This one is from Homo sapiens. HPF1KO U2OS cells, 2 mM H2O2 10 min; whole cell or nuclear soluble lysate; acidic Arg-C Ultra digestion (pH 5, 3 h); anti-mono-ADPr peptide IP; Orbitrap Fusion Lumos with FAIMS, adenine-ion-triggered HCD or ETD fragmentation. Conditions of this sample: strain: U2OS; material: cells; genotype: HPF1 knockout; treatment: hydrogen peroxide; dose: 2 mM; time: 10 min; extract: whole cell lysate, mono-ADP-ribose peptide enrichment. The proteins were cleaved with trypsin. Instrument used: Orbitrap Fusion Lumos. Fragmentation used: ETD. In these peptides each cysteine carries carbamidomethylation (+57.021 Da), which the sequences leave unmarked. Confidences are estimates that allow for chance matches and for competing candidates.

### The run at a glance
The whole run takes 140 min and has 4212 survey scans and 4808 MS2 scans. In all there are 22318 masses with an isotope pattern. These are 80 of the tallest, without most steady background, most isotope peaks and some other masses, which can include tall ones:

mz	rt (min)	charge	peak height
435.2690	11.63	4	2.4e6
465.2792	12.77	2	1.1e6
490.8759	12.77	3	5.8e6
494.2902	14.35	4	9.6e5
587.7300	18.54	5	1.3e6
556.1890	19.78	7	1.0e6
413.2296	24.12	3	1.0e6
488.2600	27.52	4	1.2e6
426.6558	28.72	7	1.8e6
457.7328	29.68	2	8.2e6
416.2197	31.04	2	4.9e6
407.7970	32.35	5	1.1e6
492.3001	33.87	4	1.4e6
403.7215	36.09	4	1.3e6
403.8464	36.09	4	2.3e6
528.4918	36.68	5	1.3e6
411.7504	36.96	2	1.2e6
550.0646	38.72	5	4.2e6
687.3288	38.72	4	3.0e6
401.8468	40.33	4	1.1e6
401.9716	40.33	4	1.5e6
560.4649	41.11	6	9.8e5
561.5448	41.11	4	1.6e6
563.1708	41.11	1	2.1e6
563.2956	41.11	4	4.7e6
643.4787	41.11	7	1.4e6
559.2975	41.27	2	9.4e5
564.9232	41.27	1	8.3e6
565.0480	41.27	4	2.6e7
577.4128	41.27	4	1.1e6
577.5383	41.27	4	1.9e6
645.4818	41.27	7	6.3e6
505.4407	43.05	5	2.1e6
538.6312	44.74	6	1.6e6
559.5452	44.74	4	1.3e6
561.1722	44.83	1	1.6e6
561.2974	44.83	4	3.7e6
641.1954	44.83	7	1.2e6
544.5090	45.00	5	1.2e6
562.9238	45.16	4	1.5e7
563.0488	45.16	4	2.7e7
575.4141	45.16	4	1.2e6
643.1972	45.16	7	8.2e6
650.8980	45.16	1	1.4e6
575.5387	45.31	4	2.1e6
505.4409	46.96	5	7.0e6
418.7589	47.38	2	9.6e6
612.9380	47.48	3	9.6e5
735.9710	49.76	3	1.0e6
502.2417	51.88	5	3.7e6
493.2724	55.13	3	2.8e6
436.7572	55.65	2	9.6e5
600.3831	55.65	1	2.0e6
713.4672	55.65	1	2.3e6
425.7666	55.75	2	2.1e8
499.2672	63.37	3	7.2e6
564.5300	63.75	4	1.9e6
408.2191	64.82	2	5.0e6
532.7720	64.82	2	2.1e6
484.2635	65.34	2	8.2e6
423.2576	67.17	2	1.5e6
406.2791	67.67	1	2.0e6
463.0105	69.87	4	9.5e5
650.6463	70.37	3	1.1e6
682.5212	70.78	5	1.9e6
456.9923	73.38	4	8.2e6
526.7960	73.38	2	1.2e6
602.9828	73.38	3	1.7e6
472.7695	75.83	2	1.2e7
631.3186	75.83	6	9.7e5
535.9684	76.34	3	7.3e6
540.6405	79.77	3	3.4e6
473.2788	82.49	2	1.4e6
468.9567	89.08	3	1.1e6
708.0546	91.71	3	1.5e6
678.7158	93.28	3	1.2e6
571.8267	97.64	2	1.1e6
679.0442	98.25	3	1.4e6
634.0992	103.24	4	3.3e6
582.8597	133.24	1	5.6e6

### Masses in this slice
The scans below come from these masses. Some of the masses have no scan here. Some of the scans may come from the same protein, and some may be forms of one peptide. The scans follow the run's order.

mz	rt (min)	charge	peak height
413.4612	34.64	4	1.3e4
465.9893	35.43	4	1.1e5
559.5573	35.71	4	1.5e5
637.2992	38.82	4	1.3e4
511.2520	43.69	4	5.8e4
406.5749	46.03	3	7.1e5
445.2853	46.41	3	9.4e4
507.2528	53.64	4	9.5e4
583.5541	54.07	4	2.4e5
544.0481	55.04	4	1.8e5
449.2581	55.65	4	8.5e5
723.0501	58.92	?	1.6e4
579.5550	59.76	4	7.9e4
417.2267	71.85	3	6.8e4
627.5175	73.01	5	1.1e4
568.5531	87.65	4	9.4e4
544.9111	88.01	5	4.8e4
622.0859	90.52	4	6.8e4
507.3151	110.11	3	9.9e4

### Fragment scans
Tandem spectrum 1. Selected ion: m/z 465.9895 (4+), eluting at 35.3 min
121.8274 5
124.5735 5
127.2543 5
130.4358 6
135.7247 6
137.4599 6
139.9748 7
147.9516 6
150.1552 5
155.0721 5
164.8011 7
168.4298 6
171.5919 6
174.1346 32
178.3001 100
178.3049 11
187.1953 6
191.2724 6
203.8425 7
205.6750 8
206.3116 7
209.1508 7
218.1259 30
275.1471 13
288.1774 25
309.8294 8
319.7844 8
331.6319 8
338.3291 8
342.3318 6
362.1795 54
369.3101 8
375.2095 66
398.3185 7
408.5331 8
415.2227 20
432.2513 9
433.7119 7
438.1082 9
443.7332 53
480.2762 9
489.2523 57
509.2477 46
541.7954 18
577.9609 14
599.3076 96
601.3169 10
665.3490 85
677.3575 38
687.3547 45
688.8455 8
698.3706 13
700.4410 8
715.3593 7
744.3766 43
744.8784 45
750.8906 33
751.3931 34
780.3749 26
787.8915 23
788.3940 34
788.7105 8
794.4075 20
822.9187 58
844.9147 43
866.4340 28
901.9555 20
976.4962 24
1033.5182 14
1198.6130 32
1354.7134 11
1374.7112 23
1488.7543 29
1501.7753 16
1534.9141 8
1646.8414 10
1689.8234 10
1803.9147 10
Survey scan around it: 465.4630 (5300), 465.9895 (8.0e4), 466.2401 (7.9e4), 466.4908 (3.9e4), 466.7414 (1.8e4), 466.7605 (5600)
Peak annotations: -
Plausible peptides: unknown

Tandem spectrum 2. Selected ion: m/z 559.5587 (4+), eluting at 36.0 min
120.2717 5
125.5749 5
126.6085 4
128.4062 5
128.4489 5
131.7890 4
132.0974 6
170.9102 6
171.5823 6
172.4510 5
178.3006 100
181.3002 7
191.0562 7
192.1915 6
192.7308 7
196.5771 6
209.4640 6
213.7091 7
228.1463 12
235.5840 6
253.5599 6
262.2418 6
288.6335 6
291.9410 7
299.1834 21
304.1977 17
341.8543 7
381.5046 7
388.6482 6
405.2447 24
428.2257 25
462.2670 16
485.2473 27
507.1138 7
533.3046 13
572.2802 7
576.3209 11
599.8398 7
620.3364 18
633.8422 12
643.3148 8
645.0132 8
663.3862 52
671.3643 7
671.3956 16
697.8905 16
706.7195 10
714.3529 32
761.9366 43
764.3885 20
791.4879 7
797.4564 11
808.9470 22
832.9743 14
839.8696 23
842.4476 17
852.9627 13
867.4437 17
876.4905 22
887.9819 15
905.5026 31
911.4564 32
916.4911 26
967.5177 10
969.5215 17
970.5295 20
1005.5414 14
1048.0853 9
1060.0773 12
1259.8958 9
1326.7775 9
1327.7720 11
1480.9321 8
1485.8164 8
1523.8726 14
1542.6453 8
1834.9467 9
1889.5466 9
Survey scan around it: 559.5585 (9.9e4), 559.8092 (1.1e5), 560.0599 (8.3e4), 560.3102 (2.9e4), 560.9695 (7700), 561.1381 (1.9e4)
Peak annotations: c13++ at 697.8905, c14++ at 761.9366, z16++ at 797.4564, z15+H at 1523.8726
Plausible peptides:
1. VHNFQAKPAVPTSKLGQAEGR (doubtful, 30%)
2. VWDSVTLSTLQIIGLGTFER (doubtful, 5%)
3. none of these (leaning, 65%)

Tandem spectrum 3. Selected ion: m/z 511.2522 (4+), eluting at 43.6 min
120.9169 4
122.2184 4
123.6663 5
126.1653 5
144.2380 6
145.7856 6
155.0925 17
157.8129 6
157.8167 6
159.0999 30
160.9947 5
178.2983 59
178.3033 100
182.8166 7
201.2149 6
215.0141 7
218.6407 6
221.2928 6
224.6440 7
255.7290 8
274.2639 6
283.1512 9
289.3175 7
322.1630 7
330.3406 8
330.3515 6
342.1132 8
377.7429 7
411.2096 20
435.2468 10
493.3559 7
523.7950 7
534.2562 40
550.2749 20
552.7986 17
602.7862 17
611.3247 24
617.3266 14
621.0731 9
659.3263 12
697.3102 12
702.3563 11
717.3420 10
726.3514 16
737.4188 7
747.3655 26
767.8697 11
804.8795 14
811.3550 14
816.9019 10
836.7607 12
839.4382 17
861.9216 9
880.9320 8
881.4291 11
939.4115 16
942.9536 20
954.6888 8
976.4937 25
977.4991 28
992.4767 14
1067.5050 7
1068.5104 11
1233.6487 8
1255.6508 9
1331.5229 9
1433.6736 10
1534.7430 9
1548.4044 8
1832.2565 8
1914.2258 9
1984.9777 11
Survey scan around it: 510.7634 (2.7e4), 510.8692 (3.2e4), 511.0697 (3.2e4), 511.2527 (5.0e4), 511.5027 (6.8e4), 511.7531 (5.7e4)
Peak annotations: c1 at 155.0925, z1 at 159.0999, c2 at 283.1512, z2 at 322.1630, c3 at 411.2096, z3 at 435.2468, z8++ at 534.2562, z4 at 550.2749, c9++ at 552.7986, z9++ at 602.7862, c5 at 611.3247, z10++ at 659.3263, z5 at 697.3102, c6 at 726.3514, c12++ at 747.3655, c13++ at 804.8795, z6 at 811.3550, z13++ at 816.9019, c7 at 839.4382, z14++ at 880.9320, z14++ 13C at 881.4291, z7 at 939.4115, c15++ at 942.9536, c8 at 976.4937, c8 13C at 977.4991, z8 at 1067.5050, z8+H at 1068.5104, z11+H at 1433.6736
Plausible peptides:
1. HQQLSDLHKQNM[+15.9949]DIYR (confident, 99%)

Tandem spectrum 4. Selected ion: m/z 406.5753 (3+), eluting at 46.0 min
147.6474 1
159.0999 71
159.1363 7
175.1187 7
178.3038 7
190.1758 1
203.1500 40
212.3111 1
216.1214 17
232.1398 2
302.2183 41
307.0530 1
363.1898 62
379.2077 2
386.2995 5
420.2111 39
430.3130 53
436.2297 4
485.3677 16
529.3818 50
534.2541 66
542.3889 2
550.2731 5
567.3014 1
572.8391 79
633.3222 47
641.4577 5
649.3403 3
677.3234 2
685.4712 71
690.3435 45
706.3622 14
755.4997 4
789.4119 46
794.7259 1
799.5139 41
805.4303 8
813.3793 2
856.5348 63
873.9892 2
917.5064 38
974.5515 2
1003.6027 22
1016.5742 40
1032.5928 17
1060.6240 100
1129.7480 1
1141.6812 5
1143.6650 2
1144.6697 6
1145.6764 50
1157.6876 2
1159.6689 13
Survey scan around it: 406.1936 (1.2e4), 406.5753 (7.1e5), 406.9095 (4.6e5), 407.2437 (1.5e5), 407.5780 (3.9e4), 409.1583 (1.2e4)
Peak annotations: z1 at 159.0999, y1 at 175.1187, c2 at 203.1500, z2 at 216.1214, y2 at 232.1398, c3 at 302.2183, z3 at 363.1898, y3 at 379.2077, z4 at 420.2111, c4 at 430.3130, y4 at 436.2297, c5 at 529.3818, z5 at 534.2541, y5 at 550.2731, z11++ at 572.8391, z6 at 633.3222, y6 at 649.3403, c7 at 685.4712, z7 at 690.3435, y7 at 706.3622, z8 at 789.4119, c8 at 799.5139, y8 at 805.4303, c9 at 856.5348, z9 at 917.5064, c10 at 1003.6027, z10 at 1016.5742, y10 at 1032.5928, c11 at 1060.6240, z11 at 1144.6697, z11+H at 1145.6764
Plausible peptides:
1. GKVKVGVNGFGR (confident, 99%)

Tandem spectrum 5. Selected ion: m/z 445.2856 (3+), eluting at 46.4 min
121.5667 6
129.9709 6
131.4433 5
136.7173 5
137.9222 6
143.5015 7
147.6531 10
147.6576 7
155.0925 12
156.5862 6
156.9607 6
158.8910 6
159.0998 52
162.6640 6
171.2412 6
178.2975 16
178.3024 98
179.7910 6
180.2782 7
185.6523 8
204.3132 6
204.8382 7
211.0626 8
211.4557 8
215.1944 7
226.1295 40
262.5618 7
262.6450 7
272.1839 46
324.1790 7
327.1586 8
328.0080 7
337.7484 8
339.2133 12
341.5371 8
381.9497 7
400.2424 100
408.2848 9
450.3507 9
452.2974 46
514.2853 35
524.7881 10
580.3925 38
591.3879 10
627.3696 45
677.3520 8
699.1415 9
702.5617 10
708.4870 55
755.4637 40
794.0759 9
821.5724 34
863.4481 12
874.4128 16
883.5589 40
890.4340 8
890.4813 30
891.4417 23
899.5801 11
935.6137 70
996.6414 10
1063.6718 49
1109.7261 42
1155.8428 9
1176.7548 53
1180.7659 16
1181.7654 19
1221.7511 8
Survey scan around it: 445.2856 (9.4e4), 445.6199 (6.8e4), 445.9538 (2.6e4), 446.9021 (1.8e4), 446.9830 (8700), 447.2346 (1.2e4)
Peak annotations: c1 at 155.0925, z1 at 159.0998, c2 at 226.1295, z2 at 272.1839, c3 at 339.2133, z3 at 400.2424, c4 at 452.2974, z4 at 514.2853, c5 at 580.3925, z5 at 627.3696, c6 at 708.4870, z6 at 755.4637, c7 at 821.5724, z7 at 883.5589, y7 at 899.5801, c8 at 935.6137, z8 at 996.6414, c9 at 1063.6718, z9 at 1109.7261, c10 at 1176.7548, z10 at 1180.7659, z10+H at 1181.7654
Plausible peptides:
1. HALIKKLNQLR (confident, 99%)

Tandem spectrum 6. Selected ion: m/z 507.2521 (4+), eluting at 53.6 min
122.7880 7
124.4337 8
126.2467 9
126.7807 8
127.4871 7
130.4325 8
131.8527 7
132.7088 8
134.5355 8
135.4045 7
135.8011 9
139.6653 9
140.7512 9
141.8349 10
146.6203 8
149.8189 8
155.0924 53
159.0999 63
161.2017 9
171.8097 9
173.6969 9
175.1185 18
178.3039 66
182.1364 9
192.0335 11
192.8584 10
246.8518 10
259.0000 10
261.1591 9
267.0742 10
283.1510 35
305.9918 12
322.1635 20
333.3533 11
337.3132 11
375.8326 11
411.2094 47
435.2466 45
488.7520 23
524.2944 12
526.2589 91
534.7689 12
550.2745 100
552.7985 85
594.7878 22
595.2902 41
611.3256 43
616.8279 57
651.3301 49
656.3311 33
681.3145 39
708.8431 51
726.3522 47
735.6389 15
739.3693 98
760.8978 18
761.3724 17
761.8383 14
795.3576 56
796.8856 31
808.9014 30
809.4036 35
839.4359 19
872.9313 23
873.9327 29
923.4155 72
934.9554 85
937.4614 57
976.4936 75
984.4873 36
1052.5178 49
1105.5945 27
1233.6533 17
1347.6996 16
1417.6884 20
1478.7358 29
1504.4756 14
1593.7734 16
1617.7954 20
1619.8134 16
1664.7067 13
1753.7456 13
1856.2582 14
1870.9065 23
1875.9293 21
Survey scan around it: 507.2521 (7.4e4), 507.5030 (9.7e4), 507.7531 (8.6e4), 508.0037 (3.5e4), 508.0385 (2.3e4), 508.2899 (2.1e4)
Against scan 3, the neutral mass is about 16.00 Da lighter. Shared peaks include scan 3's c6, c7, c8, c9++, z1, z2, z3 and z4. Moved by the same mass, divided by the ion's charge: scan 3's c12++ to 739.3693, c13++ to 796.8856, c15++ to 934.9554, z5 to 681.3145, z6 to 795.3576.
Peak annotations: c1 at 155.0924, z1 at 159.0999, y1 at 175.1185, c2 at 283.1510, z2 at 322.1635, c3 at 411.2094, z3 at 435.2466, c8++ at 488.7520, c4 at 524.2944, z8++ at 526.2589, z4 at 550.2745, c9++ at 552.7985, z9++ at 594.7878, c5 at 611.3256, c10++ at 616.8279, z10++ at 651.3301, z5 at 681.3145, z11++ at 708.8431, c6 at 726.3522, c12++ at 739.3693, z6 at 795.3576, c13++ at 796.8856, z13++ at 808.9014, z13++ 13C at 809.4036, c7 at 839.4359, z14++ at 872.9313, z7 at 923.4155, c15++ at 934.9554, c8 at 976.4936, z8+H at 1052.5178, z11+H at 1417.6884, z13+H at 1617.7954
Plausible peptides:
1. HQQLSDLHKQNMDIYR (confident, 99%)

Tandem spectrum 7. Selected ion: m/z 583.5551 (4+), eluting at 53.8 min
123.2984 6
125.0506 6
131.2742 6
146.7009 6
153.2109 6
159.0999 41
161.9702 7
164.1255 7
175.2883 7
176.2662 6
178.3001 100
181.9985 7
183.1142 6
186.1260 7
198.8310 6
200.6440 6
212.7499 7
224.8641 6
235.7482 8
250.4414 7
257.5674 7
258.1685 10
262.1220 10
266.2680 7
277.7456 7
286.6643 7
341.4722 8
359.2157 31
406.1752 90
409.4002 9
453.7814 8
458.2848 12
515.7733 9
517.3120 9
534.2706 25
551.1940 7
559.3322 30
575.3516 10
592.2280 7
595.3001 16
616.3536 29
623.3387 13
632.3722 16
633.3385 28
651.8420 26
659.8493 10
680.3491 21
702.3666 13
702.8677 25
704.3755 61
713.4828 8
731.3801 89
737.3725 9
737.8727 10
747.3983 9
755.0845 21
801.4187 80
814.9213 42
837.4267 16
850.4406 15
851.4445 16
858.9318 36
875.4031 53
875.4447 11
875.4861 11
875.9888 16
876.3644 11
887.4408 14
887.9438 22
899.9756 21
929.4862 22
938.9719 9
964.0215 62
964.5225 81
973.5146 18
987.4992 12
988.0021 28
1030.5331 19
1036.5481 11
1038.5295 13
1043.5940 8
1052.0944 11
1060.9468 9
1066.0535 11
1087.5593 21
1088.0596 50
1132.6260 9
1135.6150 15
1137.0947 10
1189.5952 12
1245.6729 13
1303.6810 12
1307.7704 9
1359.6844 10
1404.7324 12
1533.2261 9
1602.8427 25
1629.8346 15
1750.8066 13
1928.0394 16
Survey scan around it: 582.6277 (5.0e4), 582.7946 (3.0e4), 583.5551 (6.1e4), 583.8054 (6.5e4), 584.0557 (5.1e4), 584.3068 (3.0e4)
Peak annotations: z1 at 159.0999, z2 at 258.1685, c2 at 262.1220, z3 at 359.2157, c4 at 406.1752, z4 at 458.2848, c10++ at 515.7733, c5 at 534.2706, z5 at 559.3322, y5 at 575.3516, z11++ at 595.3001, z6 at 616.3536, y6 at 632.3722, c6 at 633.3385, z12++ at 651.8420, c13++ at 680.3491, z13++ at 702.3666, c7 at 704.3755, z7 at 731.3801, c14++ at 737.3725, c14++ 13C at 737.8727, y7 at 747.3983, c15++ at 801.4187, z15++ at 814.9213, z16++ at 850.4406, c16++ at 858.9318, c17++ at 887.4408, c17++ 13C at 887.9438, z17++ at 899.9756, c9 at 929.4862, z18++ at 964.0215, z18++ 13C at 964.5225, z9 at 973.5146, c19++ at 987.4992, c10 at 1030.5331, c21++ at 1087.5593, c21++ 13C at 1088.0596, z11 at 1189.5952, z12+H at 1303.6810, c13 at 1359.6844, z13+H at 1404.7324, z15+H at 1629.8346, z18+H at 1928.0394
Plausible peptides:
1. M[+15.9949]PSGKVAQPTITDNKDGTVTVR (confident, 98%)

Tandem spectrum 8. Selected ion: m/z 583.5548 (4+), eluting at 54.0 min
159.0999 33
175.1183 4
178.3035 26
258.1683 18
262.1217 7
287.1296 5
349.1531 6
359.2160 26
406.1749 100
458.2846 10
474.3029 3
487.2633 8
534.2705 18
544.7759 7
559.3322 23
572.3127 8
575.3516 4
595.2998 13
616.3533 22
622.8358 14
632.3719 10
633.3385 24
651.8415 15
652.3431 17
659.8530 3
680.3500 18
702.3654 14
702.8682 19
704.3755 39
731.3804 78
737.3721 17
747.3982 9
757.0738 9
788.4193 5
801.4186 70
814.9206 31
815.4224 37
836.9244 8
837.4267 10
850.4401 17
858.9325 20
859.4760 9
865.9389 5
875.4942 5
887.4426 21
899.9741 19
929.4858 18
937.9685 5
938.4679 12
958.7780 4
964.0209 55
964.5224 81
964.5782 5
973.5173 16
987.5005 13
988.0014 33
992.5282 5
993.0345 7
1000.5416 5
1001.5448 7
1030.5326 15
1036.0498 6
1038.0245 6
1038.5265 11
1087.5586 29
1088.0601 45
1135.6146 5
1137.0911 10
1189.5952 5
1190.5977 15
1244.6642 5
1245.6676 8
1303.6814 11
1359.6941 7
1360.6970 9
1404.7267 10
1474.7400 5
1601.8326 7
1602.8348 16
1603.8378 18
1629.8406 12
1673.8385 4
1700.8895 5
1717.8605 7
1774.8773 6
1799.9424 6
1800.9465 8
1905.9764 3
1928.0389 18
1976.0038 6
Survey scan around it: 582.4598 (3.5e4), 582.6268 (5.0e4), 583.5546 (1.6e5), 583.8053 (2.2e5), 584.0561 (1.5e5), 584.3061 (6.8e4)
Same precursor as scan 7 and at about the same time. The peaks in common include that scan's z11, z11++, z12++, z13++, z15++, z16++, z17++ and z18++.
Peak annotations: z1 at 159.0999, y1 at 175.1183, z2 at 258.1683, c2 at 262.1217, c3 at 349.1531, z3 at 359.2160, c4 at 406.1749, z4 at 458.2846, y4 at 474.3029, z9++ at 487.2633, c5 at 534.2705, z10++ at 544.7759, z5 at 559.3322, c11++ at 572.3127, y5 at 575.3516, z11++ at 595.2998, z6 at 616.3533, c12++ at 622.8358, y6 at 632.3719, c6 at 633.3385, z12++ at 651.8415, z12++ 13C at 652.3431, c13++ at 680.3500, z13++ at 702.3654, z13++ 13C at 702.8682, c7 at 704.3755, z7 at 731.3804, c14++ at 737.3721, y7 at 747.3982, c15++ at 801.4186, z15++ at 814.9206, z15++ 13C at 815.4224, z16++ at 850.4401, c16++ at 858.9325, z8 at 859.4760, y8 at 875.4942, c17++ at 887.4426, z17++ at 899.9741, c9 at 929.4858, c18++ at 937.9685, c18++ 13C at 938.4679, z18++ at 964.0209, z18++ 13C at 964.5224, z9 at 973.5173, c19++ at 987.5005, z19++ at 992.5282, z19++ 13C at 993.0345, c10 at 1030.5326, z20++ at 1036.0498, c20++ at 1038.0245, c20++ 13C at 1038.5265, c21++ at 1087.5586, c21++ 13C at 1088.0601, z11 at 1189.5952, z11+H at 1190.5977, c12 at 1244.6642, c12 13C at 1245.6676, z12+H at 1303.6814, c13 at 1359.6941, c13 13C at 1360.6970, z13+H at 1404.7267, c15 at 1601.8326, z15+H at 1629.8406, z16+H at 1700.8895, z17+H at 1799.9424, z17+H 13C at 1800.9465, z18+H at 1928.0389
Plausible peptides:
1. M[+15.9949]PSGKVAQPTITDNKDGTVTVR (confident, 98%)

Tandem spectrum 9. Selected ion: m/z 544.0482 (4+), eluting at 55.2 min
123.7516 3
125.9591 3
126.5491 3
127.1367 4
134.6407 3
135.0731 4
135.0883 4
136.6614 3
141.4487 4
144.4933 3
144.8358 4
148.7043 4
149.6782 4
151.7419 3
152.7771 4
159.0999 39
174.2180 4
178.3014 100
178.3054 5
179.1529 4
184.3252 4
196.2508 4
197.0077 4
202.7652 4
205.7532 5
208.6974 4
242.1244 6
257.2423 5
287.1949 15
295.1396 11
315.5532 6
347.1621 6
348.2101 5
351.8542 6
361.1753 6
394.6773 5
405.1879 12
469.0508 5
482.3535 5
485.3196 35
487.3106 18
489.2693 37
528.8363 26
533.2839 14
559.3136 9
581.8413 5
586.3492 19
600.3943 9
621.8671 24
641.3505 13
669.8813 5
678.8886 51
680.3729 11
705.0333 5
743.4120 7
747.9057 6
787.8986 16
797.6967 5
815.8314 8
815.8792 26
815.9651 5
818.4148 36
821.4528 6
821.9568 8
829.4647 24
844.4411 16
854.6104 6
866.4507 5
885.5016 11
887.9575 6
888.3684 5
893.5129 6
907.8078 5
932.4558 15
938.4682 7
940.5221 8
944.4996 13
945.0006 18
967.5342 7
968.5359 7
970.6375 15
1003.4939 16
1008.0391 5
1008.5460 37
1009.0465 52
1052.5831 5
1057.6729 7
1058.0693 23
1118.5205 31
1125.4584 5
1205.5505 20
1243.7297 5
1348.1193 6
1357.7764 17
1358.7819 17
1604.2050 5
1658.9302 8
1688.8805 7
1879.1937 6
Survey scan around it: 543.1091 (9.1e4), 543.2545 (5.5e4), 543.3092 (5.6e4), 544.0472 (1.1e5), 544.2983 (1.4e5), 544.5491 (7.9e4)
Peak annotations: z1 at 159.0999, c2 at 242.1244, z2 at 287.1949, c3 at 405.1879, z8++ at 485.3196, z4 at 487.3106, z9++ at 528.8363, c4 at 533.2839, z10++ at 586.3492, z5 at 600.3943, z11++ at 621.8671, z12++ at 678.8886, z13++ at 743.4120, c14++ at 787.8986, c7 at 818.4148, z15++ at 821.4528, z15++ 13C at 821.9568, c15++ at 844.4411, z16++ at 885.5016, c16++ at 887.9575, c8 at 932.4558, c17++ at 944.4996, c17++ 13C at 945.0006, z8+H at 970.6375, c9 at 1003.4939, c18++ at 1008.5460, c18++ 13C at 1009.0465, z9+H at 1057.6729, c10 at 1118.5205, c11 at 1205.5505, z11+H at 1243.7297, z12+H at 1357.7764, z12+H 13C at 1358.7819
Plausible peptides:
1. SHYKVGENADSQIKLSIKR (confident, 99%)

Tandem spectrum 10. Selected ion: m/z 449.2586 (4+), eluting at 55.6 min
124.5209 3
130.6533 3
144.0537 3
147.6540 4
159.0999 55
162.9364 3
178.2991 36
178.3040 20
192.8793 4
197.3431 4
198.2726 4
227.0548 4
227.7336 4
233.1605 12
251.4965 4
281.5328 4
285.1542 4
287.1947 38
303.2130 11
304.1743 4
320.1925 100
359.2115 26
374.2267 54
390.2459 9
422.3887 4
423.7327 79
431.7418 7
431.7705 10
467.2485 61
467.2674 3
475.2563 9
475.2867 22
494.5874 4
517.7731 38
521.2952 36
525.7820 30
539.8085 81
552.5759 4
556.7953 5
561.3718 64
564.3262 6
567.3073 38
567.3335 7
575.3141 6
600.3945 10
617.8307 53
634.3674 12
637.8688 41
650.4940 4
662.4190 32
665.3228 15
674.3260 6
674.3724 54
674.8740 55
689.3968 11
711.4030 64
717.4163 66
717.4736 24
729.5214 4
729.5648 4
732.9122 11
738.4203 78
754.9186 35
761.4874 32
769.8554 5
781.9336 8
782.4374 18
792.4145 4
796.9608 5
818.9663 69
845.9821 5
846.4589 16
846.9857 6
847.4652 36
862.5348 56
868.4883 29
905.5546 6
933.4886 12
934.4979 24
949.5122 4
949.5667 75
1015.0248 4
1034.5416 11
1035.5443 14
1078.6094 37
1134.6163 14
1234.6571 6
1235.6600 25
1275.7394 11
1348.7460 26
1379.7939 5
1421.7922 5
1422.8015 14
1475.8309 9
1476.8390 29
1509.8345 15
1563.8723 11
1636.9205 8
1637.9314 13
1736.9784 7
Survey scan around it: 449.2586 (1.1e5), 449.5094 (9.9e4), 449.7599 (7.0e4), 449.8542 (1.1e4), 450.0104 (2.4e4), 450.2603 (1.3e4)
Peak annotations: z1 at 159.0999, c2 at 233.1605, z2 at 287.1947, y2 at 303.2130, c3 at 320.1925, z6++ at 359.2115, z3 at 374.2267, y3 at 390.2459, z7++ at 423.7327, c8++ at 431.7705, z8++ at 467.2485, c9++ at 475.2867, z9++ at 517.7731, z4 at 521.2952, c10++ at 539.8085, c5 at 561.3718, z15+++ at 564.3262, z10++ at 567.3073, z11++ at 617.8307, y5 at 634.3674, c12++ at 637.8688, c6 at 662.4190, z12++ at 674.3724, z12++ 13C at 674.8740, c13++ at 711.4030, z6 at 717.4163, z13++ at 738.4203, c14++ at 754.9186, c7 at 761.4874, z14++ at 781.9336, c15++ at 818.9663, z15++ at 845.9821, z7 at 846.4589, z7+H at 847.4652, c8 at 862.5348, z8 at 933.4886, z8+H at 934.4979, y8 at 949.5122, c9 at 949.5667, z9 at 1034.5416, z9+H at 1035.5443, c10 at 1078.6094, z10+H at 1134.6163, z11 at 1234.6571, z11+H at 1235.6600, z12+H at 1348.7460, c13 at 1421.7922, z13 at 1475.8309, z13+H at 1476.8390, z14+H at 1563.8723, c15 at 1636.9205, c15 13C at 1637.9314
Plausible peptides:
1. SKSKITVTSEVPFSKR (confident, 99%)

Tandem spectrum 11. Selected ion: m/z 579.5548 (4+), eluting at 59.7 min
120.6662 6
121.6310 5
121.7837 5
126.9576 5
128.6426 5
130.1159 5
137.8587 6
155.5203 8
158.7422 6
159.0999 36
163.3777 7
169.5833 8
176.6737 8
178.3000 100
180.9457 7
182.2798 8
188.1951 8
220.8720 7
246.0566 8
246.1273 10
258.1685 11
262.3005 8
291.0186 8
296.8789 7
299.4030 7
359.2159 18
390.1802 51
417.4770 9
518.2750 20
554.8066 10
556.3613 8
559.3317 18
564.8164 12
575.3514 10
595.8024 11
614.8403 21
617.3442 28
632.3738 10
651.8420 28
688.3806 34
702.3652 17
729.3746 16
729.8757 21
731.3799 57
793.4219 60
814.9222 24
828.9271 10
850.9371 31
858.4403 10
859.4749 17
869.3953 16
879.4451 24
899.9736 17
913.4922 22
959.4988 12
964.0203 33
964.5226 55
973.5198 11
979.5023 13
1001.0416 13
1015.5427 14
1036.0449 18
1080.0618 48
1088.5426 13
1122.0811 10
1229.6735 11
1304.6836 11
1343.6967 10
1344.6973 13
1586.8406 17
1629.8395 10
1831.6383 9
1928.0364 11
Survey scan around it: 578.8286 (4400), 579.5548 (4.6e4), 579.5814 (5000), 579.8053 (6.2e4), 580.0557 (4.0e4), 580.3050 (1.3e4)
Relative to scan 8, this peptide measures about 16.00 Da lighter. Shared peaks include that scan's z8, z9, z12++, z13++, z15++, z17++, z18++ and z20++. Moved by the same mass: scan 8's c2 to 246.1273, c4 to 390.1802, c5 to 518.2750, c6 to 617.3442, c7 to 688.3806.
Peak annotations: z1 at 159.0999, c2 at 246.1273, z2 at 258.1685, z3 at 359.2159, c4 at 390.1802, c5 at 518.2750, z5 at 559.3317, y5 at 575.3514, c12++ at 614.8403, c6 at 617.3442, y6 at 632.3738, z12++ at 651.8420, c7 at 688.3806, z13++ at 702.3652, c14++ at 729.3746, c14++ 13C at 729.8757, z7 at 731.3799, c15++ at 793.4219, z15++ at 814.9222, c16++ at 850.9371, z8 at 859.4749, c17++ at 879.4451, z17++ at 899.9736, c9 at 913.4922, z18++ at 964.0203, z18++ 13C at 964.5226, z9 at 973.5198, c19++ at 979.5023, z20++ at 1036.0449, z10 at 1088.5426, c13 at 1343.6967, c13 13C at 1344.6973, z15+H at 1629.8395, z18+H at 1928.0364
Plausible peptides:
1. MPSGKVAQPTITDNKDGTVTVR (confident, 99%)

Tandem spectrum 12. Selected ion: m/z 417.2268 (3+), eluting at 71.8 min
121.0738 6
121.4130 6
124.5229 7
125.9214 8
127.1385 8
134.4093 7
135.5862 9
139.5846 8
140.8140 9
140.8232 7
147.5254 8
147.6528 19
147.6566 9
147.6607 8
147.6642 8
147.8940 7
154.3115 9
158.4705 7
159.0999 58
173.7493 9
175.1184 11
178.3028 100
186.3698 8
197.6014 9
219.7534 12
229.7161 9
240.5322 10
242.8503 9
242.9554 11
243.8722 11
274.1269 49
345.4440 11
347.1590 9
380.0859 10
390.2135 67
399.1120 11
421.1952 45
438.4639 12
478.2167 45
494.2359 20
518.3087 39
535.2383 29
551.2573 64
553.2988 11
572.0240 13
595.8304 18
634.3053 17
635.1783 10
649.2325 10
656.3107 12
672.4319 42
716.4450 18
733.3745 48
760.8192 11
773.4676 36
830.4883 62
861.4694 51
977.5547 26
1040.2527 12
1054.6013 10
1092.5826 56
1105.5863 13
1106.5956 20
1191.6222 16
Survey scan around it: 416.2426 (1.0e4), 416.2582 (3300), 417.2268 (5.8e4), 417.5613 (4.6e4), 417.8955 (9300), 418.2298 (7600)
Peak annotations: z1 at 159.0999, y1 at 175.1184, z2 at 274.1269, c3 at 390.2135, z3 at 421.1952, z4 at 478.2167, y4 at 494.2359, c4 at 518.3087, z5 at 535.2383, y5 at 551.2573, z10++ at 553.2988, z6 at 634.3053, c6 at 716.4450, z7 at 733.3745, c7 at 773.4676, c8 at 830.4883, z8 at 861.4694, c9 at 977.5547, c10 at 1092.5826, z10 at 1105.5863, z10+H at 1106.5956
Plausible peptides:
1. QFPKVVGGFDR (confident, 99%)

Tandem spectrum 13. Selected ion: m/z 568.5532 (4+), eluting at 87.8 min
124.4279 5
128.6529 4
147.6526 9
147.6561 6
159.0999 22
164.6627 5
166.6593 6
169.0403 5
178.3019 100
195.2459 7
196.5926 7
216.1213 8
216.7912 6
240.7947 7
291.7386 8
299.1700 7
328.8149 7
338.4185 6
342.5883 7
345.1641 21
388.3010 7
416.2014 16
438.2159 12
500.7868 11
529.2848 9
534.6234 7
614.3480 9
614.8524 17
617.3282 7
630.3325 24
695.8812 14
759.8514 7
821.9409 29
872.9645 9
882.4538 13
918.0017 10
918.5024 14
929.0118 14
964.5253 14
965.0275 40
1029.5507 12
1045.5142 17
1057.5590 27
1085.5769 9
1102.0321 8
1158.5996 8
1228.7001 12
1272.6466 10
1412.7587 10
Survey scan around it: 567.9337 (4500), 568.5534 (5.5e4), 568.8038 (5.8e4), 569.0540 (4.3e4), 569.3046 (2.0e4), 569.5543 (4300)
Peak annotations: z1 at 159.0999, z2 at 216.1213, z3 at 345.1641, z4 at 416.2014, c3 at 438.2159, z9++ at 500.7868, z5 at 529.2848, z11++ at 614.3480, z6 at 630.3325, z12++ at 695.8812, c13++ at 821.9409, c7 at 882.4538, z16++ at 918.0017, z16++ 13C at 918.5024, c15++ at 929.0118, c16++ at 964.5253, c8 at 1045.5142, c18++ at 1057.5590, c9 at 1158.5996, z11+H at 1228.7001, c10 at 1272.6466
Plausible peptides:
1. FICIYPAYLNNKKTIAEGR (confident, 99%)

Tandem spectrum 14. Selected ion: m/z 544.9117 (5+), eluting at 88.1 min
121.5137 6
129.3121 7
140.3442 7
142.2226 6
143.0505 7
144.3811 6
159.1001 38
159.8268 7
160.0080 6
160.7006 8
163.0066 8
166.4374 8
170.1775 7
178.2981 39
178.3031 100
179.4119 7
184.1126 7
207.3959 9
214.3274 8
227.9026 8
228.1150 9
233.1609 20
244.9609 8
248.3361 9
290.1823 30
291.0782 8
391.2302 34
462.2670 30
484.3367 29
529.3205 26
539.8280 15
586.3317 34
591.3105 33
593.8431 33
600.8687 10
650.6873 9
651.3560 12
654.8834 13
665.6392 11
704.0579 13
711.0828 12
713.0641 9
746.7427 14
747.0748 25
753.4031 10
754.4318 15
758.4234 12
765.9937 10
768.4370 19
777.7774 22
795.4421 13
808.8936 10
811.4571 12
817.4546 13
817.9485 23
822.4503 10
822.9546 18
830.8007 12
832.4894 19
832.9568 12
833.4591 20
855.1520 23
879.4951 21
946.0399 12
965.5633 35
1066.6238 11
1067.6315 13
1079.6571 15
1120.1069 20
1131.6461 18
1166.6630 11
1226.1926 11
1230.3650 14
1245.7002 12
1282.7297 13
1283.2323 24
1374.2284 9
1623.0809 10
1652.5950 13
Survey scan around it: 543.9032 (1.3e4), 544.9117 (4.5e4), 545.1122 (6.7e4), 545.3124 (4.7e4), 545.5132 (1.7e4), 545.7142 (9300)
Peak annotations: z1 at 159.1001, c2 at 233.1609, c3 at 290.1823, c4 at 391.2302, c5 at 462.2670, z4 at 484.3367, c10++ at 529.3205, z9++ at 539.8280, c16+++ at 586.3317, c6 at 591.3105, c11++ at 593.8431, c12++ at 651.3560, c19+++ at 704.0579, z18+++ at 711.0828, c20+++ at 746.7427, c20+++ 13C at 747.0748, c14++ at 758.4234, z13++ at 768.4370, z20+++ at 777.7774, z21+++ at 811.4571, c22+++ at 817.4546, c15++ at 822.4503, c15++ 13C at 822.9546, c8 at 832.4894, z14++ at 832.9568, z14++ 13C at 833.4591, c23+++ at 855.1520, z8 at 965.5633, z9+H at 1079.6571
Plausible peptides:
1. SKGTAEKLKPEDITQIQPQQLVLR (confident, 99%)

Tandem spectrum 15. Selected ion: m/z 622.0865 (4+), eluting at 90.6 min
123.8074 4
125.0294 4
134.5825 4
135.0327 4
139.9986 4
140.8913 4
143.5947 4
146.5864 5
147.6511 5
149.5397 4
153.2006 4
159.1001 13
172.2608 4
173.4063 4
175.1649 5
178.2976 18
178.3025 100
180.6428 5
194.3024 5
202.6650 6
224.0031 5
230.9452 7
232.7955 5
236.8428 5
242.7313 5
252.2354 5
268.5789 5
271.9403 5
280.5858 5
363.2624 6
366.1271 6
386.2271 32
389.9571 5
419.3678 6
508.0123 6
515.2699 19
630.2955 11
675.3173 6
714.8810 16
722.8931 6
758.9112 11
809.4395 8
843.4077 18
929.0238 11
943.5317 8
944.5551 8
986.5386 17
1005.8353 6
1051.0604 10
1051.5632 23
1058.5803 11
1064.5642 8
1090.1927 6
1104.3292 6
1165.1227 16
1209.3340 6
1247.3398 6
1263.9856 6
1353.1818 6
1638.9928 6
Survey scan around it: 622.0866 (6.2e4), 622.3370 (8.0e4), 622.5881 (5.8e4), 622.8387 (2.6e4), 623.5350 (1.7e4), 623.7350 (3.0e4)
Peak annotations: z1 at 159.1001, z3 at 386.2271, z4 at 515.2699, z5 at 630.2955, z12++ at 714.8810, z7 at 843.4077, c16++ at 929.0238, c17++ at 986.5386, c18++ at 1051.0604, c18++ 13C at 1051.5632, c9 at 1058.5803
Plausible peptides:
1. TLQEQLEKAKESLKNVDENIR (fairly confident, 90%)

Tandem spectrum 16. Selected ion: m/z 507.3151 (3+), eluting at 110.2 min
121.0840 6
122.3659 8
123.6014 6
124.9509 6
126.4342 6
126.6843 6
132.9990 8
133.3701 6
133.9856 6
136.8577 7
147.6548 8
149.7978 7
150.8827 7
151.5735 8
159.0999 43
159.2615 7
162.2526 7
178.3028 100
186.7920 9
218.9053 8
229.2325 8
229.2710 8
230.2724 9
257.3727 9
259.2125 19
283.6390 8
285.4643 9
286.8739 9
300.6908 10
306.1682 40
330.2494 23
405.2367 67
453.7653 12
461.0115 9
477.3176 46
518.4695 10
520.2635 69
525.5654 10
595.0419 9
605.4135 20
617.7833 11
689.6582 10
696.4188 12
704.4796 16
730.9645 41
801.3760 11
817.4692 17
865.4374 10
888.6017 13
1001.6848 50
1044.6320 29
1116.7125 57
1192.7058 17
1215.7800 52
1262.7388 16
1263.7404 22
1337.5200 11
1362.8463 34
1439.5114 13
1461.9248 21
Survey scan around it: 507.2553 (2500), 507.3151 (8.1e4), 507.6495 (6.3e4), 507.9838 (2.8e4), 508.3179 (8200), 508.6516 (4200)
Peak annotations: z1 at 159.0999, c2 at 259.2125, z2 at 306.1682, c3 at 330.2494, z3 at 405.2367, c4 at 477.3176, z4 at 520.2635, c5 at 605.4135, c6 at 704.4796, z7 at 817.4692, c8 at 888.6017, c9 at 1001.6848, z9 at 1044.6320, c10 at 1116.7125, z10+H at 1192.7058, c11 at 1215.7800, z11 at 1262.7388, z11+H at 1263.7404, c12 at 1362.8463
Plausible peptides:
1. LKAFKVALLDVFR (confident, 99%)

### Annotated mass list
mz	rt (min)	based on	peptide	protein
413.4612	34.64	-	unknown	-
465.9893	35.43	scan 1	unknown	-
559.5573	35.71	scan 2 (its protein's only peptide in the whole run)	VHNFQAKPAVPTSKLGQAEGR (only a guess)	SFTPC, if the peptide is right (rests on one peptide)
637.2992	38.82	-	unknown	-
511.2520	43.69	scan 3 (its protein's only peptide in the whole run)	HQQLSDLHKQNM[+15.9949]DIYR	RBM5 (rests on one peptide)
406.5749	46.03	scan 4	GKVKVGVNGFGR	GAPDH
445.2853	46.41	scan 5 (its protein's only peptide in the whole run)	HALIKKLNQLR	TRAP1 (rests on one peptide)
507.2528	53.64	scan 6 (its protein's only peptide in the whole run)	HQQLSDLHKQNMDIYR	RBM5 (rests on one peptide)
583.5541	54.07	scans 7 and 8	M[+15.9949]PSGKVAQPTITDNKDGTVTVR	FLNA
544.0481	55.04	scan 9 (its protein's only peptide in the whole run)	SHYKVGENADSQIKLSIKR	H1-0 (rests on one peptide)
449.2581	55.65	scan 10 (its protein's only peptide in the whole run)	SKSKITVTSEVPFSKR	RPL22 (rests on one peptide)
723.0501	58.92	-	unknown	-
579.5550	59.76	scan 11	MPSGKVAQPTITDNKDGTVTVR	FLNA
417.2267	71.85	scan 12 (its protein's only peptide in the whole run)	QFPKVVGGFDR	NOP2 (rests on one peptide)
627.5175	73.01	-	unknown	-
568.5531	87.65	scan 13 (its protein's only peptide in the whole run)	FICIYPAYLNNKKTIAEGR	SRP19 (rests on one peptide)
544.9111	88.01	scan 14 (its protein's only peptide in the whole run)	SKGTAEKLKPEDITQIQPQQLVLR	ITGB1 (rests on one peptide)
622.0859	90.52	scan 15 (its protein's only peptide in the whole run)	TLQEQLEKAKESLKNVDENIR	PNN (rests on one peptide)
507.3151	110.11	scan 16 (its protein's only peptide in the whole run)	LKAFKVALLDVFR	MCM3 (rests on one peptide)